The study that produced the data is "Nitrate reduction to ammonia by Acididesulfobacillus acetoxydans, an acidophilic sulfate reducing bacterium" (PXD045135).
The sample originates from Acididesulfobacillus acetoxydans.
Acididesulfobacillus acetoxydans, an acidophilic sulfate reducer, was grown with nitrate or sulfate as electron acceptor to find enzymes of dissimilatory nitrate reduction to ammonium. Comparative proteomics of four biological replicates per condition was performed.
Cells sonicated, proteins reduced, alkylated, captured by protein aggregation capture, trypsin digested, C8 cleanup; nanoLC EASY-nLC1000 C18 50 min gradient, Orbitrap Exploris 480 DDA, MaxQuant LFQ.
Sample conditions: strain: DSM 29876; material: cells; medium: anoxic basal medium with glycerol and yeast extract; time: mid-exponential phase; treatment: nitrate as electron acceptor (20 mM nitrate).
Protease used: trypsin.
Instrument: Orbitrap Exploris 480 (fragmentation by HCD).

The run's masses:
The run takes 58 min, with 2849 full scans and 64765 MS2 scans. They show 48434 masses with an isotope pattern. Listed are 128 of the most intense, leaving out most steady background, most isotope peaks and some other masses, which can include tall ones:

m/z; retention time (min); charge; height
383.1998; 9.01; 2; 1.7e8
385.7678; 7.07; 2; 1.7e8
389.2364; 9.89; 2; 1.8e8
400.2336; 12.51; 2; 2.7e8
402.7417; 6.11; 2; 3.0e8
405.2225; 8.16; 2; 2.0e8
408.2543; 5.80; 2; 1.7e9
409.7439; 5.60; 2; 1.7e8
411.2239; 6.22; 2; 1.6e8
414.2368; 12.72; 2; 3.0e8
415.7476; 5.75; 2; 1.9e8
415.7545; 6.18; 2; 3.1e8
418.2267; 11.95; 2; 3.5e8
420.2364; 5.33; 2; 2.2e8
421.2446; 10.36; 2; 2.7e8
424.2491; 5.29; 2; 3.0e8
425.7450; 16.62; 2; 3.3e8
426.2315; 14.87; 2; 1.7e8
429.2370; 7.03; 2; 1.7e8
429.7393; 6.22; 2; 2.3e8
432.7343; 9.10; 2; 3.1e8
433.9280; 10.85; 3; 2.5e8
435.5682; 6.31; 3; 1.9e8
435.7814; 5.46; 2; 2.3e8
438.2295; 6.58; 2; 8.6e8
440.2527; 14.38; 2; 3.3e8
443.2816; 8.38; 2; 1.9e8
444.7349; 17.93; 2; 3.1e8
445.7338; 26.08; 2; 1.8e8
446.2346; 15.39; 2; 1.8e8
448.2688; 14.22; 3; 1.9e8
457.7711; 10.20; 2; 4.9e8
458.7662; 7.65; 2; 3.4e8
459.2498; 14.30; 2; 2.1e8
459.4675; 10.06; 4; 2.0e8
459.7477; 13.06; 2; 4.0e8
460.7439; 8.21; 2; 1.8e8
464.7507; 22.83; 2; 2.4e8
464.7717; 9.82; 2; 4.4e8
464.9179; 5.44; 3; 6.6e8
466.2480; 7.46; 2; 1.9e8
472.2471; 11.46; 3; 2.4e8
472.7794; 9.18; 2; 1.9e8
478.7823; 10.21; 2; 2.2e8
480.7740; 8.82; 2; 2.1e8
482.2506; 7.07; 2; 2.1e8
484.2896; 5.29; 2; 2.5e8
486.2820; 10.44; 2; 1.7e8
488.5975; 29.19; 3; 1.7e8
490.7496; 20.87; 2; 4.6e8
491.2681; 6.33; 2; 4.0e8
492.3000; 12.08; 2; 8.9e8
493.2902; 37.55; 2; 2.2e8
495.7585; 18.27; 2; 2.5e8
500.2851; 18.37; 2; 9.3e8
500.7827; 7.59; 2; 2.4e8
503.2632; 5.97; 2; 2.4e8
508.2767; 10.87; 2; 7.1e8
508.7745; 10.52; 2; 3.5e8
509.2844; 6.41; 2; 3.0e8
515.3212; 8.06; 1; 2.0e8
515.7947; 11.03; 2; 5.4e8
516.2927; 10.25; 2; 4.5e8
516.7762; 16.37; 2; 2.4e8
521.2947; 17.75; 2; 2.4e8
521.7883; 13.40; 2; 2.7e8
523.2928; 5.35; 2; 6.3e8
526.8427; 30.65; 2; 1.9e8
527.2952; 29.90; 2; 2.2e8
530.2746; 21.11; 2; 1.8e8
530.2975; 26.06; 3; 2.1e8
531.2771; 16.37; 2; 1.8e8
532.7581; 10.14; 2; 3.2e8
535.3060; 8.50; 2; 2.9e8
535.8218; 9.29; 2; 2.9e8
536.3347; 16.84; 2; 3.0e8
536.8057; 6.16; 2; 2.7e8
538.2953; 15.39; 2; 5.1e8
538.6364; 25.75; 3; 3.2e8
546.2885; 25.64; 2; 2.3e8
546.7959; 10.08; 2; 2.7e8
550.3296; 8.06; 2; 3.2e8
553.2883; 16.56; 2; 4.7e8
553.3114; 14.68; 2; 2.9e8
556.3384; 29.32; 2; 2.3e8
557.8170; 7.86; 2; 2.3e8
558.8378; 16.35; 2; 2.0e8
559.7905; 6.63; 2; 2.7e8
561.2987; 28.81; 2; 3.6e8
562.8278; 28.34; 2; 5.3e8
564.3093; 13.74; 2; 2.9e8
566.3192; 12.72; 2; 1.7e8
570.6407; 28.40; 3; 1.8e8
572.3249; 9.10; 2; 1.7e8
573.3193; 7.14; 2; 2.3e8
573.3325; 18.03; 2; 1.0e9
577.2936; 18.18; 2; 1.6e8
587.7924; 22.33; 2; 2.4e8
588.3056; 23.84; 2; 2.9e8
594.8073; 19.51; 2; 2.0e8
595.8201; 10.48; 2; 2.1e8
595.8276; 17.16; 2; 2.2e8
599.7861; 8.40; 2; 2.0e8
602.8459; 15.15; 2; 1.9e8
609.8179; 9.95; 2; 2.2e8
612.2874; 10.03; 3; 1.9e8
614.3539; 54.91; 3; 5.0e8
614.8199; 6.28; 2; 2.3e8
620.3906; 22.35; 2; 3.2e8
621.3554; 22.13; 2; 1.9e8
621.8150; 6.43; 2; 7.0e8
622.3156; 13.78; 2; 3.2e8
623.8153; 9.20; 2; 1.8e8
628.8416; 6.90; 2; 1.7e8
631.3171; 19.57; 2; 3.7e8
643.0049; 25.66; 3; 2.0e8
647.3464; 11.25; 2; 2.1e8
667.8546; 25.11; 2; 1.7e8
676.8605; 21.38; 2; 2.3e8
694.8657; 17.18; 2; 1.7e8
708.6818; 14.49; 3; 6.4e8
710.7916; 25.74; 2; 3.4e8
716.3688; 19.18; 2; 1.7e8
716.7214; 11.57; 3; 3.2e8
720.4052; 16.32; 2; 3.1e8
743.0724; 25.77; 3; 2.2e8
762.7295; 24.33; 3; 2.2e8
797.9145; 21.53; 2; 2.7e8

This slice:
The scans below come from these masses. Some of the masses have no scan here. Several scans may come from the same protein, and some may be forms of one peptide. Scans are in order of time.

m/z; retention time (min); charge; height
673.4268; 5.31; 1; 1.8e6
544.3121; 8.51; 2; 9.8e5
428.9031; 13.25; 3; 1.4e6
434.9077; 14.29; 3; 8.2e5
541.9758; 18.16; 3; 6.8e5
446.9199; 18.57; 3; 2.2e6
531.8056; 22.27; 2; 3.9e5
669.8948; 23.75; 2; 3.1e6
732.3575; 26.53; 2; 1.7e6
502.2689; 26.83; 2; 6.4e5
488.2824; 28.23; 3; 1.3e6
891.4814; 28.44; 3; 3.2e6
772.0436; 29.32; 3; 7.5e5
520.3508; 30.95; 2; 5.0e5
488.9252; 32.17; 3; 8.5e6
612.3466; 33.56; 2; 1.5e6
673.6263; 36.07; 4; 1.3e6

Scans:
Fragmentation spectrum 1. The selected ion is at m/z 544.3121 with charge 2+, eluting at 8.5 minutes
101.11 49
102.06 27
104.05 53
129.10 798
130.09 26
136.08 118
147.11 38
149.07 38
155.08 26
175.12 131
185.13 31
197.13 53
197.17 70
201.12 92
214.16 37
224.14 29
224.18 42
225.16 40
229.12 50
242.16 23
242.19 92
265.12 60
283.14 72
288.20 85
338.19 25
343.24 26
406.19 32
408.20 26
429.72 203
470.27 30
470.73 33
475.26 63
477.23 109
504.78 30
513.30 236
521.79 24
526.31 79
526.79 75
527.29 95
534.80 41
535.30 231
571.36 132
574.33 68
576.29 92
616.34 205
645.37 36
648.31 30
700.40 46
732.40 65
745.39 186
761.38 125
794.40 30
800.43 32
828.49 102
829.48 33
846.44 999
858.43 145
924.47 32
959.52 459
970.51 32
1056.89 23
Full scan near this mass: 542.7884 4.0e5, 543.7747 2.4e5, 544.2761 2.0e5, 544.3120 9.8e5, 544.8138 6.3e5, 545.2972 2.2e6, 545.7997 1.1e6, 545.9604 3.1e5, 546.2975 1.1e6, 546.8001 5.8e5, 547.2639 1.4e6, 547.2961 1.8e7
Rank 1: KLTEAQELR (confidence 99%)
From: Signal recognition particle receptor FtsY (ftsY, A0A8S0X0R1)
Explained peaks: 175.12 y(1) | 288.20 y(2) | 616.34 y(5) | 745.39 y(6) | 846.44 y(7) | 959.52 y(8) | 242.19 b(2) | 343.24 b(3) | 800.43 b(7) | 527.29 y(4)-H2O | 224.18 b(2)-H2O | 225.16 b(2)-NH3 | 101.11 a(1) | 535.30 parent-H2O++ | 102.06 Imm-E

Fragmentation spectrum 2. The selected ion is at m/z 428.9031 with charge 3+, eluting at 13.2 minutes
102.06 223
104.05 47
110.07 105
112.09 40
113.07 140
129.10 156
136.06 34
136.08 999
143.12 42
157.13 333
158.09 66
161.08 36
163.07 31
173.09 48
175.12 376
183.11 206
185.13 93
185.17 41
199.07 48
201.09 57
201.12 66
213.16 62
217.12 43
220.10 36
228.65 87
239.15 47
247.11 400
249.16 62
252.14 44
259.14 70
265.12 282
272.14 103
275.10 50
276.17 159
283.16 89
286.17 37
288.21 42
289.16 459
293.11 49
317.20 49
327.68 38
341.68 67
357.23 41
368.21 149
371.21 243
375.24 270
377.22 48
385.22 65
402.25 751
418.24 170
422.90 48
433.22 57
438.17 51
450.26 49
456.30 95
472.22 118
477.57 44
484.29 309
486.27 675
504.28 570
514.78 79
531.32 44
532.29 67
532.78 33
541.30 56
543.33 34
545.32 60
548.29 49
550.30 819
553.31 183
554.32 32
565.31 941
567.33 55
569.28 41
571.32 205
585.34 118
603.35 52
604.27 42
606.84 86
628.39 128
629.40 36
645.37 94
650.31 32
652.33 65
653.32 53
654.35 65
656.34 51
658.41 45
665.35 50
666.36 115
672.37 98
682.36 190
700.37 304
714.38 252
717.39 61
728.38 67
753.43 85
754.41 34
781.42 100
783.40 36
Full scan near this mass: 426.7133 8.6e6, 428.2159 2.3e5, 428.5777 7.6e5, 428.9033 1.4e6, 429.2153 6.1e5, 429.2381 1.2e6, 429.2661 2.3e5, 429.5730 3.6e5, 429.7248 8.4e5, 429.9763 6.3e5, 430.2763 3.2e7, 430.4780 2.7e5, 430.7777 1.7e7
Rank 1: VRDLSE(-h2o)VEVTR (confidence 85%)
From: Small ribosomal subunit protein uS13 (rpsM, A0A8S0Y203)
Explained peaks: 175.12 y(1) | 276.17 y(2) | 375.24 y(3) | 504.28 y(4) | 603.35 y(5) | 714.38 y(6) | 371.21 b(3) | 484.29 b(4) | 571.32 b(5) | 286.17 b(5)++ | 682.36 b(6) | 341.68 b(6)++ | 781.42 b(7) | 158.09 y(1)-NH3 | 259.14 y(2)-NH3 | 357.23 y(3)-H2O | 486.27 y(4)-H2O | 585.34 y(5)-H2O | 783.40 y(7)-H2O | 239.15 b(2)-NH3 | 553.31 b(5)-H2O | 456.30 a(4) | 543.33 a(5) | 753.43 a(7) | 422.90 parent-H2O+++ | 385.22 int(RDL) | 102.06 Imm-E | 112.09 Imm-R-NH3

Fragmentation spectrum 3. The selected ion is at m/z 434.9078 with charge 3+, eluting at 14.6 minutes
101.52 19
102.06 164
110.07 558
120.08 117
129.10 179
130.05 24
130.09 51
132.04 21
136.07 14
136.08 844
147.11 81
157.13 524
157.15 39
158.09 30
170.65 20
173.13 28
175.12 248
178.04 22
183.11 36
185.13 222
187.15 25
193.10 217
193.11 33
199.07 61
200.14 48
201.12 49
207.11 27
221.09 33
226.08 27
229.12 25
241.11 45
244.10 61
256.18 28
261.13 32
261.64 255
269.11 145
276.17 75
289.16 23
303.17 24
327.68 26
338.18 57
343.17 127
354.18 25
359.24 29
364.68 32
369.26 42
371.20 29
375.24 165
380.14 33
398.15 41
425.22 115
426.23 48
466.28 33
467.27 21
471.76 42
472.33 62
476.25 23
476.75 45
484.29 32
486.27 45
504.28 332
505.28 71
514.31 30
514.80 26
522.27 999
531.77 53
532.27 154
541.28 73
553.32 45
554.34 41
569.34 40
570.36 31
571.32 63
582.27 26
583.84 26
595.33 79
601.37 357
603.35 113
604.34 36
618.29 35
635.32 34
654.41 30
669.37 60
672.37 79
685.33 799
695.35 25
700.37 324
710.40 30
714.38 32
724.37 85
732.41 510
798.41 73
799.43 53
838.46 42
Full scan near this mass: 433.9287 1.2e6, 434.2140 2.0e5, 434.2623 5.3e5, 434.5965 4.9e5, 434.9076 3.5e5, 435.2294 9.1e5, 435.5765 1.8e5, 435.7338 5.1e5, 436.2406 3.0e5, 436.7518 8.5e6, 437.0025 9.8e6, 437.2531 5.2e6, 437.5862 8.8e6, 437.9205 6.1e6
Relative to scan 2, the neutral mass is about 18.01 Da heavier. The peaks in common include scan 2's b(3), b(4), b(5), y(1), y(2), y(3), y(4) and y(5). Moved by the same mass: scan 2's b(6) to 700.37, b(7) to 799.43.
Rank 1: VRDLSEVEVTR (confidence 99%)
From: Small ribosomal subunit protein uS13 (rpsM, A0A8S0Y203)
Explained peaks: 175.12 y(1) | 276.17 y(2) | 375.24 y(3) | 504.28 y(4) | 603.35 y(5) | 256.18 b(2) | 371.20 b(3) | 484.29 b(4) | 571.32 b(5) | 700.37 b(6) | 799.43 b(7) | 158.09 y(1)-NH3 | 486.27 y(4)-H2O | 714.38 y(6)-H2O | 120.08 b(2)-NH3++ | 354.18 b(3)-NH3 | 466.28 b(4)-H2O | 467.27 b(4)-NH3 | 553.32 b(5)-H2O | 505.28 b(9)-H2O++ | 672.37 a(6) | 102.06 Imm-E
Likely co-fragmented peptide: HMEIAIR (2+), giving 269.11 b(2) | 359.24 y(3) | 398.15 b(3) | 472.33 y(4) | 601.37 y(5) | 732.41 y(6)

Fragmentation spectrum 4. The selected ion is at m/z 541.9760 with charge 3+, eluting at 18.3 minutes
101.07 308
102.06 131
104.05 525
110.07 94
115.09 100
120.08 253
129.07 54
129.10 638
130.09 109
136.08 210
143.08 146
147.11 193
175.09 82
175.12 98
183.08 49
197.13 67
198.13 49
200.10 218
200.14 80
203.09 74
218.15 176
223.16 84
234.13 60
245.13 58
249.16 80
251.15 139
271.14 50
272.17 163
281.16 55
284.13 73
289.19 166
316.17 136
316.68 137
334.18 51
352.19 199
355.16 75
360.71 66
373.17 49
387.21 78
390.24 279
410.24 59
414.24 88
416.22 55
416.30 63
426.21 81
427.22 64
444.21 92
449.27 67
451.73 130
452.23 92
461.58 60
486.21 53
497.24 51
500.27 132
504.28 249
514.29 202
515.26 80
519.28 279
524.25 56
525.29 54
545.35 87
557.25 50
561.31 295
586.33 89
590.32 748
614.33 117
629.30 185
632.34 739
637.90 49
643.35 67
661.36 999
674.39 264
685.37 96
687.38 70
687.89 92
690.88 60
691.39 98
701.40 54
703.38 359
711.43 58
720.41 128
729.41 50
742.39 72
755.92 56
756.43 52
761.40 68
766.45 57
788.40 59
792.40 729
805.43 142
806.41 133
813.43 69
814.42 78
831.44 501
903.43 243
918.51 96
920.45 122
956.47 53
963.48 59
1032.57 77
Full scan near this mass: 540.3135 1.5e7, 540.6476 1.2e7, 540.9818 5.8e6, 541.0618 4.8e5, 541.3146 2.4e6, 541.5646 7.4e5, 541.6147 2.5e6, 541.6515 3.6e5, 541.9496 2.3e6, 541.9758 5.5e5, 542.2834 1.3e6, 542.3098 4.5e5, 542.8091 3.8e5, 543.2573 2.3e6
Rank 1: LHNKVNLMEELRK (confidence 99%)
From: Signal recognition particle receptor FtsY (ftsY, A0A8S0X0R1)
Explained peaks: 147.11 y(1) | 416.30 y(3) | 545.35 y(4) | 674.39 y(5) | 805.43 y(6) | 918.51 y(7) | 1032.57 y(8) | 687.38 y(11)++ | 755.92 y(12)++ | 504.28 y(12)+++ | 251.15 b(2) | 410.24 b(7)++ | 661.36 b(11)++ | 129.10 y(1)-H2O | 130.09 y(1)-NH3 | 200.14 y(3)-NH3++ | 788.40 y(6)-NH3 | 223.16 a(2) | 102.06 Imm-E | 104.05 Imm-M | 110.07 Imm-H | 687.89 y(11)++ isotope

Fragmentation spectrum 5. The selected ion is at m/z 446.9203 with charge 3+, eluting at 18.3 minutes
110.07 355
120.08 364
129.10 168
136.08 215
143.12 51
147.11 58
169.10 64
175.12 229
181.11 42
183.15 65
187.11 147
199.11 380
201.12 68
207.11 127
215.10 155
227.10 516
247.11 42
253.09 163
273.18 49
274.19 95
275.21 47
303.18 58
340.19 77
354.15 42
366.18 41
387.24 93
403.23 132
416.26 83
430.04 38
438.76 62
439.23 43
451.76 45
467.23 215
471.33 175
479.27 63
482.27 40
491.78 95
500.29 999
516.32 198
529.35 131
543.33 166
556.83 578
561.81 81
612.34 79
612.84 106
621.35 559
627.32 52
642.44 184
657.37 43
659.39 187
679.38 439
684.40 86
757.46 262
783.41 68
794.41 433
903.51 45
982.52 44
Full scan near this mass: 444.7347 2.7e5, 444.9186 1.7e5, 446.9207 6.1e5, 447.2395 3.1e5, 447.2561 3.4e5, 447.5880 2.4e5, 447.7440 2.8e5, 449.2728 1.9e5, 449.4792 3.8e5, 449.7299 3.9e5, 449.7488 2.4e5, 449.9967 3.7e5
Rank 1: PELPEVETIRR (confidence 99%)
From: Formamidopyrimidine-DNA glycosylase (mutM, A0A8S0VXS2)
Explained peaks: 175.12 y(1) | 273.18 y(4)++ | 387.24 y(6)++ | 451.76 y(7)++ | 500.29 y(8)++ | 556.83 y(9)++ | 621.35 y(10)++ | 227.10 b(2) | 340.19 b(3) | 794.41 b(7) | 657.37 y(5)-NH3 | 491.78 y(8)-NH3++ | 612.34 y(10)-H2O++ | 612.84 y(10)-NH3++ | 199.11 a(2)

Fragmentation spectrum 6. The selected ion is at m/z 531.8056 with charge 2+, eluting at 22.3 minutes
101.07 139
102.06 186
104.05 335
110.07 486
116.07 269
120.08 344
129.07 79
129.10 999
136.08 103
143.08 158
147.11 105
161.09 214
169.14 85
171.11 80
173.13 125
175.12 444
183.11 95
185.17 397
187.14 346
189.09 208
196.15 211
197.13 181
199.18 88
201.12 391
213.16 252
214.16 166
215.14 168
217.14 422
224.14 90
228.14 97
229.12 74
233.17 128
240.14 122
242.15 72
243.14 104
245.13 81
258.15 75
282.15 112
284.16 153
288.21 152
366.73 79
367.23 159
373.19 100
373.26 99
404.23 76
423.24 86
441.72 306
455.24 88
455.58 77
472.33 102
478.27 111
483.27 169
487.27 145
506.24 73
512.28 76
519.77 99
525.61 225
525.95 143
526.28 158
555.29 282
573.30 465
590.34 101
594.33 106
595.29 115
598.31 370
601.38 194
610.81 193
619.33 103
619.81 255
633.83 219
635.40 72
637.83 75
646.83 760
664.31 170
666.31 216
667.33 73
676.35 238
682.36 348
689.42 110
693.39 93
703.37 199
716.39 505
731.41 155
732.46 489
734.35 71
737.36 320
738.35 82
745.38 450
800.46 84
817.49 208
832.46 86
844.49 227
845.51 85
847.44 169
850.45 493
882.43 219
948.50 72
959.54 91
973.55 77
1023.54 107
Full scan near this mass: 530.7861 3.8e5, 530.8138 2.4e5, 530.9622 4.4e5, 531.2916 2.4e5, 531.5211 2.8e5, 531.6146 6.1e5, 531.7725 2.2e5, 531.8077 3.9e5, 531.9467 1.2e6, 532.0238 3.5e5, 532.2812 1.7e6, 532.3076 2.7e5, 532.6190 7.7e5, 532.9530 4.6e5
Rank 1: VILAAGDTFR (confidence 90%)
From: Signal recognition particle receptor FtsY (ftsY, A0A8S0X0R1)
Explained peaks: 175.12 y(1) | 423.24 y(3) | 595.29 y(5) | 737.36 y(7) | 850.45 y(8) | 213.16 b(2) | 185.17 a(2) | 120.08 Imm-F
Likely co-fragmented peptide: STLFGDEKDEVVVR (3+), giving 189.09 b(2) | 373.26 y(3) | 472.33 y(4) | 716.39 y(6) | 844.49 y(7)

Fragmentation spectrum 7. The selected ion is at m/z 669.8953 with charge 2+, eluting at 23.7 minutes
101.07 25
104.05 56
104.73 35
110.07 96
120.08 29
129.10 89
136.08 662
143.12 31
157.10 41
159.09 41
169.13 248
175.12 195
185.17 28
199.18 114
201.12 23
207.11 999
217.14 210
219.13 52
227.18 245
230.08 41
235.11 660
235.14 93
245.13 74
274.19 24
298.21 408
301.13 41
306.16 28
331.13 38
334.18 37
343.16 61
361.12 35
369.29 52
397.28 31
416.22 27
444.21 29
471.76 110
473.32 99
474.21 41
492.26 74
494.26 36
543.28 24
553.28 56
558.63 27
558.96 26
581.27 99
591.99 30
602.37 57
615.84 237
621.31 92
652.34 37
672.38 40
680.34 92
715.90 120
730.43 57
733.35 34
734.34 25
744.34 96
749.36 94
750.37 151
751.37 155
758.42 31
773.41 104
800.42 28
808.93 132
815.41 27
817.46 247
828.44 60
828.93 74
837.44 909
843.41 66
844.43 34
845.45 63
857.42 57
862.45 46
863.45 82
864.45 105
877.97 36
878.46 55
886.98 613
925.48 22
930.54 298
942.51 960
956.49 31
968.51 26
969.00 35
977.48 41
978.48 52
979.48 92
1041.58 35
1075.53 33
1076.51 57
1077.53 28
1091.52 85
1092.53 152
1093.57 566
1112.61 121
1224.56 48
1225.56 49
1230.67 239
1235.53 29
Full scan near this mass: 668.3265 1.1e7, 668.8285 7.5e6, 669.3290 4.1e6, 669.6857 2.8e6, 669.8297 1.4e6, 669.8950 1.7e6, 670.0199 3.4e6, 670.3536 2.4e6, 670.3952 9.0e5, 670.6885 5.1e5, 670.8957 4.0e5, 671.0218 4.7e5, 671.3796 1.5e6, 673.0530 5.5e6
Rank 1: ILAVPSAAVNEVR (confidence 99%)
From: Formamidopyrimidine-DNA glycosylase (mutM, A0A8S0VXS2)
Explained peaks: 175.12 y(1) | 274.19 y(2) | 758.42 y(7) | 845.45 y(8) | 942.51 y(9) | 471.76 y(9)++ | 1041.58 y(10) | 1112.61 y(11) | 227.18 b(2) | 298.21 b(3) | 397.28 b(4) | 925.48 y(9)-NH3 | 199.18 a(2) | 369.29 a(4)
Likely co-fragmented peptide: LMNDLQESVMR (2+), giving 245.13 b(2) | 306.16 y(2) | 474.21 b(4) | 492.26 y(4) | 621.31 y(5) | 749.36 y(6) | 862.45 y(7) | 977.48 y(8) | 1091.52 y(9)

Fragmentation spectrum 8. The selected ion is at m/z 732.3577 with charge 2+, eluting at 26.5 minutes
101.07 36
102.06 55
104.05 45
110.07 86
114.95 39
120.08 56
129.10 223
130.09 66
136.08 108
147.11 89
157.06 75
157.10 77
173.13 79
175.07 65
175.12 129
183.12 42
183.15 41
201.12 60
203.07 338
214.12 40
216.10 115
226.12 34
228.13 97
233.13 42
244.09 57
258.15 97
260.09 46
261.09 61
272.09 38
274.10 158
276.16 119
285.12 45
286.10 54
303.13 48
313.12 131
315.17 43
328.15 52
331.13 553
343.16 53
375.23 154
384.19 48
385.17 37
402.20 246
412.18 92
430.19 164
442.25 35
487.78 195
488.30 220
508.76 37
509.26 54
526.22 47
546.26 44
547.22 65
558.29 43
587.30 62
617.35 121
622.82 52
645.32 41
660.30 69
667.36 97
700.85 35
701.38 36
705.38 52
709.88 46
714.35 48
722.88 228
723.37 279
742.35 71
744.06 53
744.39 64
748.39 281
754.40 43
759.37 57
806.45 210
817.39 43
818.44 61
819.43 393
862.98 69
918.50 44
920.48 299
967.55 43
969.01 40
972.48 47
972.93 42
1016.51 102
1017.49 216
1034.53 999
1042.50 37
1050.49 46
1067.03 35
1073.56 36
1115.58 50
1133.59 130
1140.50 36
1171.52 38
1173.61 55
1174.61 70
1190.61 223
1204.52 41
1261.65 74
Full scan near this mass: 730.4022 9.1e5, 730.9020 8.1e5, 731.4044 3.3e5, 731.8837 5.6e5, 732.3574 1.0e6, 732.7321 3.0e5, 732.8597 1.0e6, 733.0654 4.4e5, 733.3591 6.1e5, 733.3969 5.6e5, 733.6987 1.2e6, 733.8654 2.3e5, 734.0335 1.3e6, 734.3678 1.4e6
Rank 1: SDAGVNTAMELVEK (confidence 99%)
From: Signal recognition particle receptor FtsY (ftsY, A0A8S0X0R1)
Explained peaks: 147.11 y(1) | 276.16 y(2) | 375.23 y(3) | 488.30 y(4) | 617.35 y(5) | 748.39 y(6) | 819.43 y(7) | 920.48 y(8) | 1034.53 y(9) | 1133.59 y(10) | 1190.61 y(11) | 1261.65 y(12) | 203.07 b(2) | 274.10 b(3) | 331.13 b(4) | 430.19 b(5) | 129.10 y(1)-H2O | 130.09 y(1)-NH3 | 258.15 y(2)-H2O | 1016.51 y(9)-H2O | 1017.49 y(9)-NH3 | 508.76 y(9)-H2O++ | 1115.58 y(10)-H2O | 558.29 y(10)-H2O++ | 587.30 y(11)-NH3++ | 622.82 y(12)-NH3++ | 313.12 b(4)-H2O | 412.18 b(5)-H2O | 526.22 b(6)-H2O | 175.07 a(2) | 303.13 a(4) | 402.20 a(5) | 157.10 int(GV) | 214.12 int(VN) | 216.10 int(NT) | 228.13 int(AGV) | 244.09 int(DAG) | 261.09 int(ME) | 315.17 int(VNT) | 343.16 int(DAGV) | 102.06 Imm-E | 104.05 Imm-M

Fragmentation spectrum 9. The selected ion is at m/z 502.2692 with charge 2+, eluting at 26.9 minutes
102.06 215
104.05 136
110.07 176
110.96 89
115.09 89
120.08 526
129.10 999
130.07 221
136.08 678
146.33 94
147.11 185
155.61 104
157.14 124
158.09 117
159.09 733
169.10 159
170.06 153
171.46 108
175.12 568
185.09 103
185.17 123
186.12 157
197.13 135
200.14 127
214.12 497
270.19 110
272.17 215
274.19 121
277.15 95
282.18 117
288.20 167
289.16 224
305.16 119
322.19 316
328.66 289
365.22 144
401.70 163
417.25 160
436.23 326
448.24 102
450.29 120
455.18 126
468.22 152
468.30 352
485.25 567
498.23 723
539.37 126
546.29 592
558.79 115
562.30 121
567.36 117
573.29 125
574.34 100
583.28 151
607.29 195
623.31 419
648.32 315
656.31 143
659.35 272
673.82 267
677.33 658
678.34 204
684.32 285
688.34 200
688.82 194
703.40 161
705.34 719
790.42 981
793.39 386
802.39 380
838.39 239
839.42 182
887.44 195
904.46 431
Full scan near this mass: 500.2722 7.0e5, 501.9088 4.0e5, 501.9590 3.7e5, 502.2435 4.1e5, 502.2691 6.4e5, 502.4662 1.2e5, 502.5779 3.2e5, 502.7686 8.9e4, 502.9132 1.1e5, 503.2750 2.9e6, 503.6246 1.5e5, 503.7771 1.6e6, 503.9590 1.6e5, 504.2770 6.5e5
Rank 1: VNLMEELR (confidence 99%)
From: Signal recognition particle receptor FtsY (ftsY, A0A8S0X0R1)
Explained peaks: 175.12 y(1) | 288.20 y(2) | 417.25 y(3) | 546.29 y(4) | 677.33 y(5) | 790.42 y(6) | 904.46 y(7) | 214.12 b(2) | 158.09 y(1)-NH3 | 270.19 y(2)-H2O | 186.12 a(2) | 102.06 Imm-E | 104.05 Imm-M
Likely co-fragmented peptide: EETRWPGYYFR (3+), giving 322.19 y(2) | 485.25 y(3) | 648.32 y(4) | 705.34 y(5) | 802.39 y(6)

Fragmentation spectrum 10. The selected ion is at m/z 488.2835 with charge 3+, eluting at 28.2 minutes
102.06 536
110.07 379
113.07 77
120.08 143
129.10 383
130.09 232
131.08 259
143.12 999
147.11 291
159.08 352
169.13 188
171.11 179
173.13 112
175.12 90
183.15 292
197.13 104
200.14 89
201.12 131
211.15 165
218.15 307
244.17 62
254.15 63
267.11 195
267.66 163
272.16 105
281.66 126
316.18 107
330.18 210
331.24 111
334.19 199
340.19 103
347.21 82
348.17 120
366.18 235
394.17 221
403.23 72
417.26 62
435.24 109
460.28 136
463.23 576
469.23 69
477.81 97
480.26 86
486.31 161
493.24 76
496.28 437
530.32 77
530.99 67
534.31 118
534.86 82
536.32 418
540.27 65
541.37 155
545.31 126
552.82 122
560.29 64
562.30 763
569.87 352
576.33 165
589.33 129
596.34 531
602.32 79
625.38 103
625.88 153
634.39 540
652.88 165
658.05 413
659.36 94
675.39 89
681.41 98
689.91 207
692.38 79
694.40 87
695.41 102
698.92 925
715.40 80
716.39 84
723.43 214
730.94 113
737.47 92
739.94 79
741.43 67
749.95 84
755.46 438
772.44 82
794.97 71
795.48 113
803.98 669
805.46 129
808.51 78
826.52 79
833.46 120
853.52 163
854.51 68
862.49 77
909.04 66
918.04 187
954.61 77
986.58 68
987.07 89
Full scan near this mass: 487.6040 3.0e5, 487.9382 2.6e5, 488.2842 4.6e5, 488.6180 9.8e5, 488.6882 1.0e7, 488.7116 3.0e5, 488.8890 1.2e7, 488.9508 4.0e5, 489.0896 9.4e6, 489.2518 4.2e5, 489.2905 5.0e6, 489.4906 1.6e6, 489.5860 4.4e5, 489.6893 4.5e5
Rank 1: ASISIPGVFRPYR (confidence 90%)
From: Patatin/Phospholipase A2-related protein (DEACI_0855, A0A8S0XCP9)
Explained peaks: 175.12 y(1) | 435.24 y(3) | 496.28 y(8)++ | 552.82 y(9)++ | 596.34 y(10)++ | 652.88 y(11)++ | 159.08 b(2) | 272.16 b(3) | 254.15 b(3)-H2O | 131.08 a(2) | 244.17 a(3) | 120.08 Imm-F
Likely co-fragmented peptide: TGIPVHEVPLEEALKREPLLAK (5+), giving 147.11 y(1) | 218.15 y(2) | 331.24 y(3) | 541.37 y(5) | 826.52 y(7) | 833.46 b(8) | 954.61 y(8)

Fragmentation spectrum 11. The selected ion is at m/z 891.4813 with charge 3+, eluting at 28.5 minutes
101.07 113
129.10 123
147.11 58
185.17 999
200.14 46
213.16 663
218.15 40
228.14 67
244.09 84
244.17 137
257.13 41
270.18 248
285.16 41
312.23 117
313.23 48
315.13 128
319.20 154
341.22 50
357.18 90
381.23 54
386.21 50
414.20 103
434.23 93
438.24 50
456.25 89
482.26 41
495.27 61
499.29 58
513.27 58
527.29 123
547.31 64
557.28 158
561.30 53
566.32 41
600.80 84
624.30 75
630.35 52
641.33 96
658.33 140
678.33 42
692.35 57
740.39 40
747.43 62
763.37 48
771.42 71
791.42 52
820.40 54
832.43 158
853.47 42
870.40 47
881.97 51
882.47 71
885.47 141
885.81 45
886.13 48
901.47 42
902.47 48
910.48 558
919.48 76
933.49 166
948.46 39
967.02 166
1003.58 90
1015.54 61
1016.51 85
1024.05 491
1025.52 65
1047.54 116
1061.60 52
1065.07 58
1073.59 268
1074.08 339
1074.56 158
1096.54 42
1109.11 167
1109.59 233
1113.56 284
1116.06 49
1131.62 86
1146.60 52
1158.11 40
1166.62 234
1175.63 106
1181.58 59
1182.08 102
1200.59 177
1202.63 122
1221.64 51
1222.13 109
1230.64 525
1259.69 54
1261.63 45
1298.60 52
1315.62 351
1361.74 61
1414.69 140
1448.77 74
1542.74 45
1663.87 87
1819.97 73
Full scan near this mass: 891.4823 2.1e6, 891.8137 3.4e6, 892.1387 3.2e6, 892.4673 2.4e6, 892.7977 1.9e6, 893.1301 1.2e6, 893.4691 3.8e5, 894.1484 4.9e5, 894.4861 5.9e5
Rank 1: VLGADAVNIGVSQSSVNKGESLLDTAK (confidence 99%)
From: Aspartate carbamoyltransferase (pyrB, A0A8S0W9S8)
Explained peaks: 147.11 y(1) | 218.15 y(2) | 319.20 y(3) | 434.23 y(4) | 547.31 y(5) | 747.43 y(7) | 933.49 y(9) | 1061.60 y(10) | 1175.63 y(11) | 1361.74 y(13) | 1448.77 y(14) | 1663.87 y(16) | 832.43 y(16)++ | 881.97 y(17)++ | 1819.97 y(18) | 910.48 y(18)++ | 967.02 y(19)++ | 1024.05 y(20)++ | 1073.59 y(21)++ | 1109.11 y(22)++ | 1166.62 y(23)++ | 1230.64 y(25)++ | 213.16 b(2) | 270.18 b(3) | 341.22 b(4) | 456.25 b(5) | 527.29 b(6) | 740.39 b(8) | 129.10 y(1)-H2O | 200.14 y(2)-H2O | 901.47 y(18)-H2O++ | 1015.54 y(20)-NH3++ | 1065.07 y(21)-NH3++ | 1158.11 y(23)-NH3++ | 1221.64 y(25)-H2O++ | 1222.13 y(25)-NH3++ | 438.24 b(5)-H2O | 185.17 a(2) | 313.23 a(4) | 499.29 a(6) | 885.47 parent-H2O+++ | 885.81 parent-NH3+++ | 228.14 int(NI) | 244.09 int(GAD) | 285.16 int(AVN) | 315.13 int(GADA) | 357.18 int(LGAD) | 101.07 Imm-Q | 882.47 y(17)++ isotope
Likely co-fragmented peptide: IVVMKDGFIQQVDSPMNLYNHPK (3+), giving 244.17 y(2) | 312.23 b(3) | 381.23 y(3) | 495.27 y(4) | 658.33 y(5) | 771.42 y(6) | 1016.51 y(8) | 1113.56 y(9) | 1200.59 y(10) | 1259.69 b(11) | 1315.62 y(11) | 1414.69 y(12) | 1542.74 y(13)

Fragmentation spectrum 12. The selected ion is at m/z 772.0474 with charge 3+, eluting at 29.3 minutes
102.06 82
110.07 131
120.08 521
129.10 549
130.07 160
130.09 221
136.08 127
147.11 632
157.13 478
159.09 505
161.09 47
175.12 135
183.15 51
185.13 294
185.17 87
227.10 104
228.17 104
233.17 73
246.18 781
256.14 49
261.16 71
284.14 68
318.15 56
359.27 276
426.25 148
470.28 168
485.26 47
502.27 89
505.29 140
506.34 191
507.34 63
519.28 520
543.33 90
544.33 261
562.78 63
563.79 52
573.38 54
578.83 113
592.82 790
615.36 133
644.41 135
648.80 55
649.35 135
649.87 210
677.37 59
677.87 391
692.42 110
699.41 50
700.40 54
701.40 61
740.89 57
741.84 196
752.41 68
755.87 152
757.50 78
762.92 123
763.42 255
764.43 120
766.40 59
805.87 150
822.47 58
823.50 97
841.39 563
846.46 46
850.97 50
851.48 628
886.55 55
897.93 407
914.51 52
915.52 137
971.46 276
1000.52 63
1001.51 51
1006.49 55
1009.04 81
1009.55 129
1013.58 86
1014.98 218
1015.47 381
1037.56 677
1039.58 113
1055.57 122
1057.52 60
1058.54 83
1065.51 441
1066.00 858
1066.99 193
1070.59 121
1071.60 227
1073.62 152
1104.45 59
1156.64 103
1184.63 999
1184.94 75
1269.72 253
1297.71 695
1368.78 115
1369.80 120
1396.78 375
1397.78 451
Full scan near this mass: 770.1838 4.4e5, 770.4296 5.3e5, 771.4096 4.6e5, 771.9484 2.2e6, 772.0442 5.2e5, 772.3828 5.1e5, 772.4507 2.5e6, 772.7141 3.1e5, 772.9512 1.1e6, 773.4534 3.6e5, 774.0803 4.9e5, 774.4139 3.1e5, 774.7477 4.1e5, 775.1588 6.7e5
Rank 1: AITSFIAQGEGDRAQNWMYR (confidence 99%)
From: GntR bacterial regulatory protein HTH signature (DEACI_1615, A0A8S0WFE2)
Explained peaks: 175.12 y(1) | 562.78 y(8)++ | 648.80 y(10)++ | 741.84 y(12)++ | 805.87 y(13)++ | 841.39 y(14)++ | 897.93 y(15)++ | 971.46 y(16)++ | 1014.98 y(17)++ | 1065.51 y(18)++ | 185.13 b(2) | 502.27 b(5)-H2O | 1000.52 b(10)-H2O | 1001.51 b(10)-NH3 | 157.13 a(2) | 102.06 Imm-E | 120.08 Imm-F | 136.08 Imm-Y | 159.09 Imm-W | 1015.47 y(17)++ isotope
Likely co-fragmented peptide: LAERPANVWFIVK (2+), giving 147.11 y(1) | 246.18 y(2) | 359.27 y(3) | 470.28 b(4) | 692.42 y(5) | 851.48 b(8) | 1037.56 b(9) | 1073.62 y(9) | 1184.63 b(10) | 1297.71 b(11) | 1396.78 b(12)

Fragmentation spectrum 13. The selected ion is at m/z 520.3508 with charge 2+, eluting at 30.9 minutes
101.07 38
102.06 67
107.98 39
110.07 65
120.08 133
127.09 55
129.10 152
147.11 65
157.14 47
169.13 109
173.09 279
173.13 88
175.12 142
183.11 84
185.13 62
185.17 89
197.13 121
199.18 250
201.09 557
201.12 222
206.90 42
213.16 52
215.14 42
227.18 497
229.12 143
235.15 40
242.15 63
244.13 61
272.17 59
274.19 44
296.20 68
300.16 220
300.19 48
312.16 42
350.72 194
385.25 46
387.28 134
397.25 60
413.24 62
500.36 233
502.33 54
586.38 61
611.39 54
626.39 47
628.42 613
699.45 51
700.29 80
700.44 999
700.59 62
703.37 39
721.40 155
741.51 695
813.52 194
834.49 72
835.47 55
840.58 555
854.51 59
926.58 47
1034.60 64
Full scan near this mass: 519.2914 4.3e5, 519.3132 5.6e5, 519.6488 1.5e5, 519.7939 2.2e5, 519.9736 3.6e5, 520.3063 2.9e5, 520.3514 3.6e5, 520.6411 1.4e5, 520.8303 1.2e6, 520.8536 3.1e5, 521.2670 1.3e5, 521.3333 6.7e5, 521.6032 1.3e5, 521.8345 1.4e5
Rank 1: ILIPTTLIR (confidence 70%)
From: Acyl-CoA dehydrogenase member 9, mitochondrial (DEACI_1775, A0A8S0WFK1), if the peptide is right
Explained peaks: 175.12 y(1) | 700.44 y(6) | 350.72 y(6)++ | 813.52 y(7) | 227.18 b(2) | 199.18 a(2)
Likely co-fragmented peptide: AEVLQILVR (2+), giving 201.09 b(2) | 274.19 y(2) | 300.16 b(3) | 387.28 y(3) | 413.24 b(4) | 500.36 y(4) | 628.42 y(5) | 741.51 y(6) | 840.58 y(7)

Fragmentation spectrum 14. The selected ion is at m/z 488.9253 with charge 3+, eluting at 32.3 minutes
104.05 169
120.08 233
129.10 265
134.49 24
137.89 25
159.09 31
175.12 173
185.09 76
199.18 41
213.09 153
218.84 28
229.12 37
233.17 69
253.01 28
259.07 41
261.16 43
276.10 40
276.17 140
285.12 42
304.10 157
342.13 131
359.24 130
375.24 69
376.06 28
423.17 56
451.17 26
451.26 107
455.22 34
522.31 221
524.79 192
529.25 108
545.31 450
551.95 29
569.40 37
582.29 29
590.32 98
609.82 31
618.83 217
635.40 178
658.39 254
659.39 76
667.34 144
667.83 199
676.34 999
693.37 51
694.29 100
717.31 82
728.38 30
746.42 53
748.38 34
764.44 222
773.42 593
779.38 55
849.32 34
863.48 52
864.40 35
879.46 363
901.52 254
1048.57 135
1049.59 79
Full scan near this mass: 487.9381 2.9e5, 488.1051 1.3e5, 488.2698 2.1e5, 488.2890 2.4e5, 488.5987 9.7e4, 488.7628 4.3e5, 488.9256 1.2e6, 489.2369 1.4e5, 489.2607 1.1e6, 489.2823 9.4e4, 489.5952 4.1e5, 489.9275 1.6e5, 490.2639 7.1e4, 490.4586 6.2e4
Rank 1: no reliable match

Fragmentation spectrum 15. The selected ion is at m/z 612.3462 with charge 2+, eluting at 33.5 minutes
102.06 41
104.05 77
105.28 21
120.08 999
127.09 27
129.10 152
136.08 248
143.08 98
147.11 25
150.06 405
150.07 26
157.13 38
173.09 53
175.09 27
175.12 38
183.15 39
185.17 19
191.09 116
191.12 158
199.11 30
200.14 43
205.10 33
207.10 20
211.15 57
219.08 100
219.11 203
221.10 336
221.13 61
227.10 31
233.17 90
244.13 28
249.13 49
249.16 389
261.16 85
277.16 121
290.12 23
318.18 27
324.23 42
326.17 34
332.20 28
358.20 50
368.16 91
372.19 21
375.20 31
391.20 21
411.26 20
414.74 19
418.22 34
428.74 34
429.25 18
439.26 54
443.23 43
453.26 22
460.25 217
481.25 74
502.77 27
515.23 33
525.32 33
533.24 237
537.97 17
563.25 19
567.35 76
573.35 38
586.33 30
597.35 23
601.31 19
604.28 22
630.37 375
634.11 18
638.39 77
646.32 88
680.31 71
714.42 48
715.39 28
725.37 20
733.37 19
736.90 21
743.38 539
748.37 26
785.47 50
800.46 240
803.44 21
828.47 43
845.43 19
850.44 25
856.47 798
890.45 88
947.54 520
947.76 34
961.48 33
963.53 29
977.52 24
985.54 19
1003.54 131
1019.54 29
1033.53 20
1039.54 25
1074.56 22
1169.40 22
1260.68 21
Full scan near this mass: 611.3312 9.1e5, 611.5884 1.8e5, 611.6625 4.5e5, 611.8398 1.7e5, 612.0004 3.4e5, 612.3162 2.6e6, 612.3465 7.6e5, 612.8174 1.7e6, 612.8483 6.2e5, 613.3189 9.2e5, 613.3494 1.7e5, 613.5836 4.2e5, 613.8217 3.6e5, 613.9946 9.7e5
Rank 1: YIFGIGIPTSR (confidence 99%)
From: Small ribosomal subunit protein uS13 (rpsM, A0A8S0Y203)
Explained peaks: 175.12 y(1) | 460.25 y(4) | 573.35 y(5) | 630.37 y(6) | 800.46 y(8) | 947.54 y(9) | 277.16 b(2) | 481.25 b(4) | 443.23 y(4)-NH3 | 249.16 a(2) | 453.26 a(4) | 318.18 int(IFG) | 375.20 int(FGIG) | 120.08 Imm-F | 136.08 Imm-Y

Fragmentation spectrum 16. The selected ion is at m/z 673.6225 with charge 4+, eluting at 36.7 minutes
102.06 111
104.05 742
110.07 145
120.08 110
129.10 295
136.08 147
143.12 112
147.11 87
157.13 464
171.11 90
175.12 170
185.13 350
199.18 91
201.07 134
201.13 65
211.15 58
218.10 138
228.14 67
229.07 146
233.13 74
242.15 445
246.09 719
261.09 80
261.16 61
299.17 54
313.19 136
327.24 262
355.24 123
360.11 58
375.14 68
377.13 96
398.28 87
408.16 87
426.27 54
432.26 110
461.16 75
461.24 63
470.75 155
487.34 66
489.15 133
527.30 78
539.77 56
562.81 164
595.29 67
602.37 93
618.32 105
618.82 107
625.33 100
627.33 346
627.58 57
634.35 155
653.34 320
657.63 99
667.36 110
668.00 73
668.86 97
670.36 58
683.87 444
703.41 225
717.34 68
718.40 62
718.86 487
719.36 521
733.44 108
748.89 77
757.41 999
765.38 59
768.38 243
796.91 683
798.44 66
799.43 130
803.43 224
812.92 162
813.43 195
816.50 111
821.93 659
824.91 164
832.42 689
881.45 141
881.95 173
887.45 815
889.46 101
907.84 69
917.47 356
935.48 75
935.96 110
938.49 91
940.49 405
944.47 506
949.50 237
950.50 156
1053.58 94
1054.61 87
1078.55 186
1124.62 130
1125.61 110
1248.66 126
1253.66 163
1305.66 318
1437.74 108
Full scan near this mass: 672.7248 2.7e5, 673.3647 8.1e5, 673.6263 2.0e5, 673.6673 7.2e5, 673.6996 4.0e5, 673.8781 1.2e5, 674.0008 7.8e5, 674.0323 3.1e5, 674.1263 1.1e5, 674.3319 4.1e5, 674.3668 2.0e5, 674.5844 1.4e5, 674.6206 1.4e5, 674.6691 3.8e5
Rank 1: GLAALGPEPLEQEFTPDVLRNRLR (confidence 90%)
From: Formamidopyrimidine-DNA glycosylase (mutM, A0A8S0VXS2)
Explained peaks: 175.12 y(1) | 171.11 b(2) | 242.15 b(3) | 313.19 b(4) | 426.27 b(5) | 1305.66 b(13) | 143.12 a(2) | 102.06 Imm-E | 120.08 Imm-F
Likely co-fragmented peptide: MNMEFIEAIHELEKER (3+), giving 246.09 b(2) | 377.13 b(3) | 432.26 y(3) | 803.43 y(6) | 940.49 y(7) | 1053.58 y(8) | 1253.66 y(10)

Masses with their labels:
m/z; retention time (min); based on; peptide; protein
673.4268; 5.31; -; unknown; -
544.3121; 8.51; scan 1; KLTEAQELR; ftsY
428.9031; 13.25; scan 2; VRDLSE(-h2o)VEVTR; rpsM
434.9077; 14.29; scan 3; VRDLSEVEVTR; rpsM
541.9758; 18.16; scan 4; LHNKVNLMEELRK; ftsY
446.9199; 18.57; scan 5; PELPEVETIRR; mutM
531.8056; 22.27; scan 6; VILAAGDTFR; ftsY
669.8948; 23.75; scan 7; ILAVPSAAVNEVR; mutM
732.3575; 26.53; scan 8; SDAGVNTAMELVEK; ftsY
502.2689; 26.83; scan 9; VNLMEELR; ftsY
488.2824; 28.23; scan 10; ASISIPGVFRPYR; Patatin/Phospholipase A2-related protein (A0A8S0XCP9)
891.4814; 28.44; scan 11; VLGADAVNIGVSQSSVNKGESLLDTAK; pyrB
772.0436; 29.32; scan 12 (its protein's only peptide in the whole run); AITSFIAQGEGDRAQNWMYR; GntR bacterial regulatory protein HTH signature (A0A8S0WFE2) (rests on one peptide)
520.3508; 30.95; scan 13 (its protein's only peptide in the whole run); ILIPTTLIR (uncertain); Acyl-CoA dehydrogenase member 9, mitochondrial (A0A8S0WFK1), if the peptide is right (rests on one peptide)
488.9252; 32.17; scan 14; unknown; -
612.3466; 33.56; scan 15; YIFGIGIPTSR; rpsM
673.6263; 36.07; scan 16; GLAALGPEPLEQEFTPDVLRNRLR; mutM

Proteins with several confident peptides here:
- Scans 1, 4, 6, 8 and 9: 5 peptides of Signal recognition particle receptor FtsY (ftsY, A0A8S0X0R1). These scans cover residues 48-61, 70-78, 133-142 and 196-208 of its 310 residues.
- Scans 2, 3 and 15: 2 peptides of Small ribosomal subunit protein uS13 (rpsM, A0A8S0Y203). These scans cover residues 13-23 and 37-47 of its 115 residues.
- Scans 5, 7 and 16: 3 peptides of Formamidopyrimidine-DNA glycosylase (mutM, A0A8S0VXS2). These scans cover residues 2-12 and 116-152 of its 273 residues.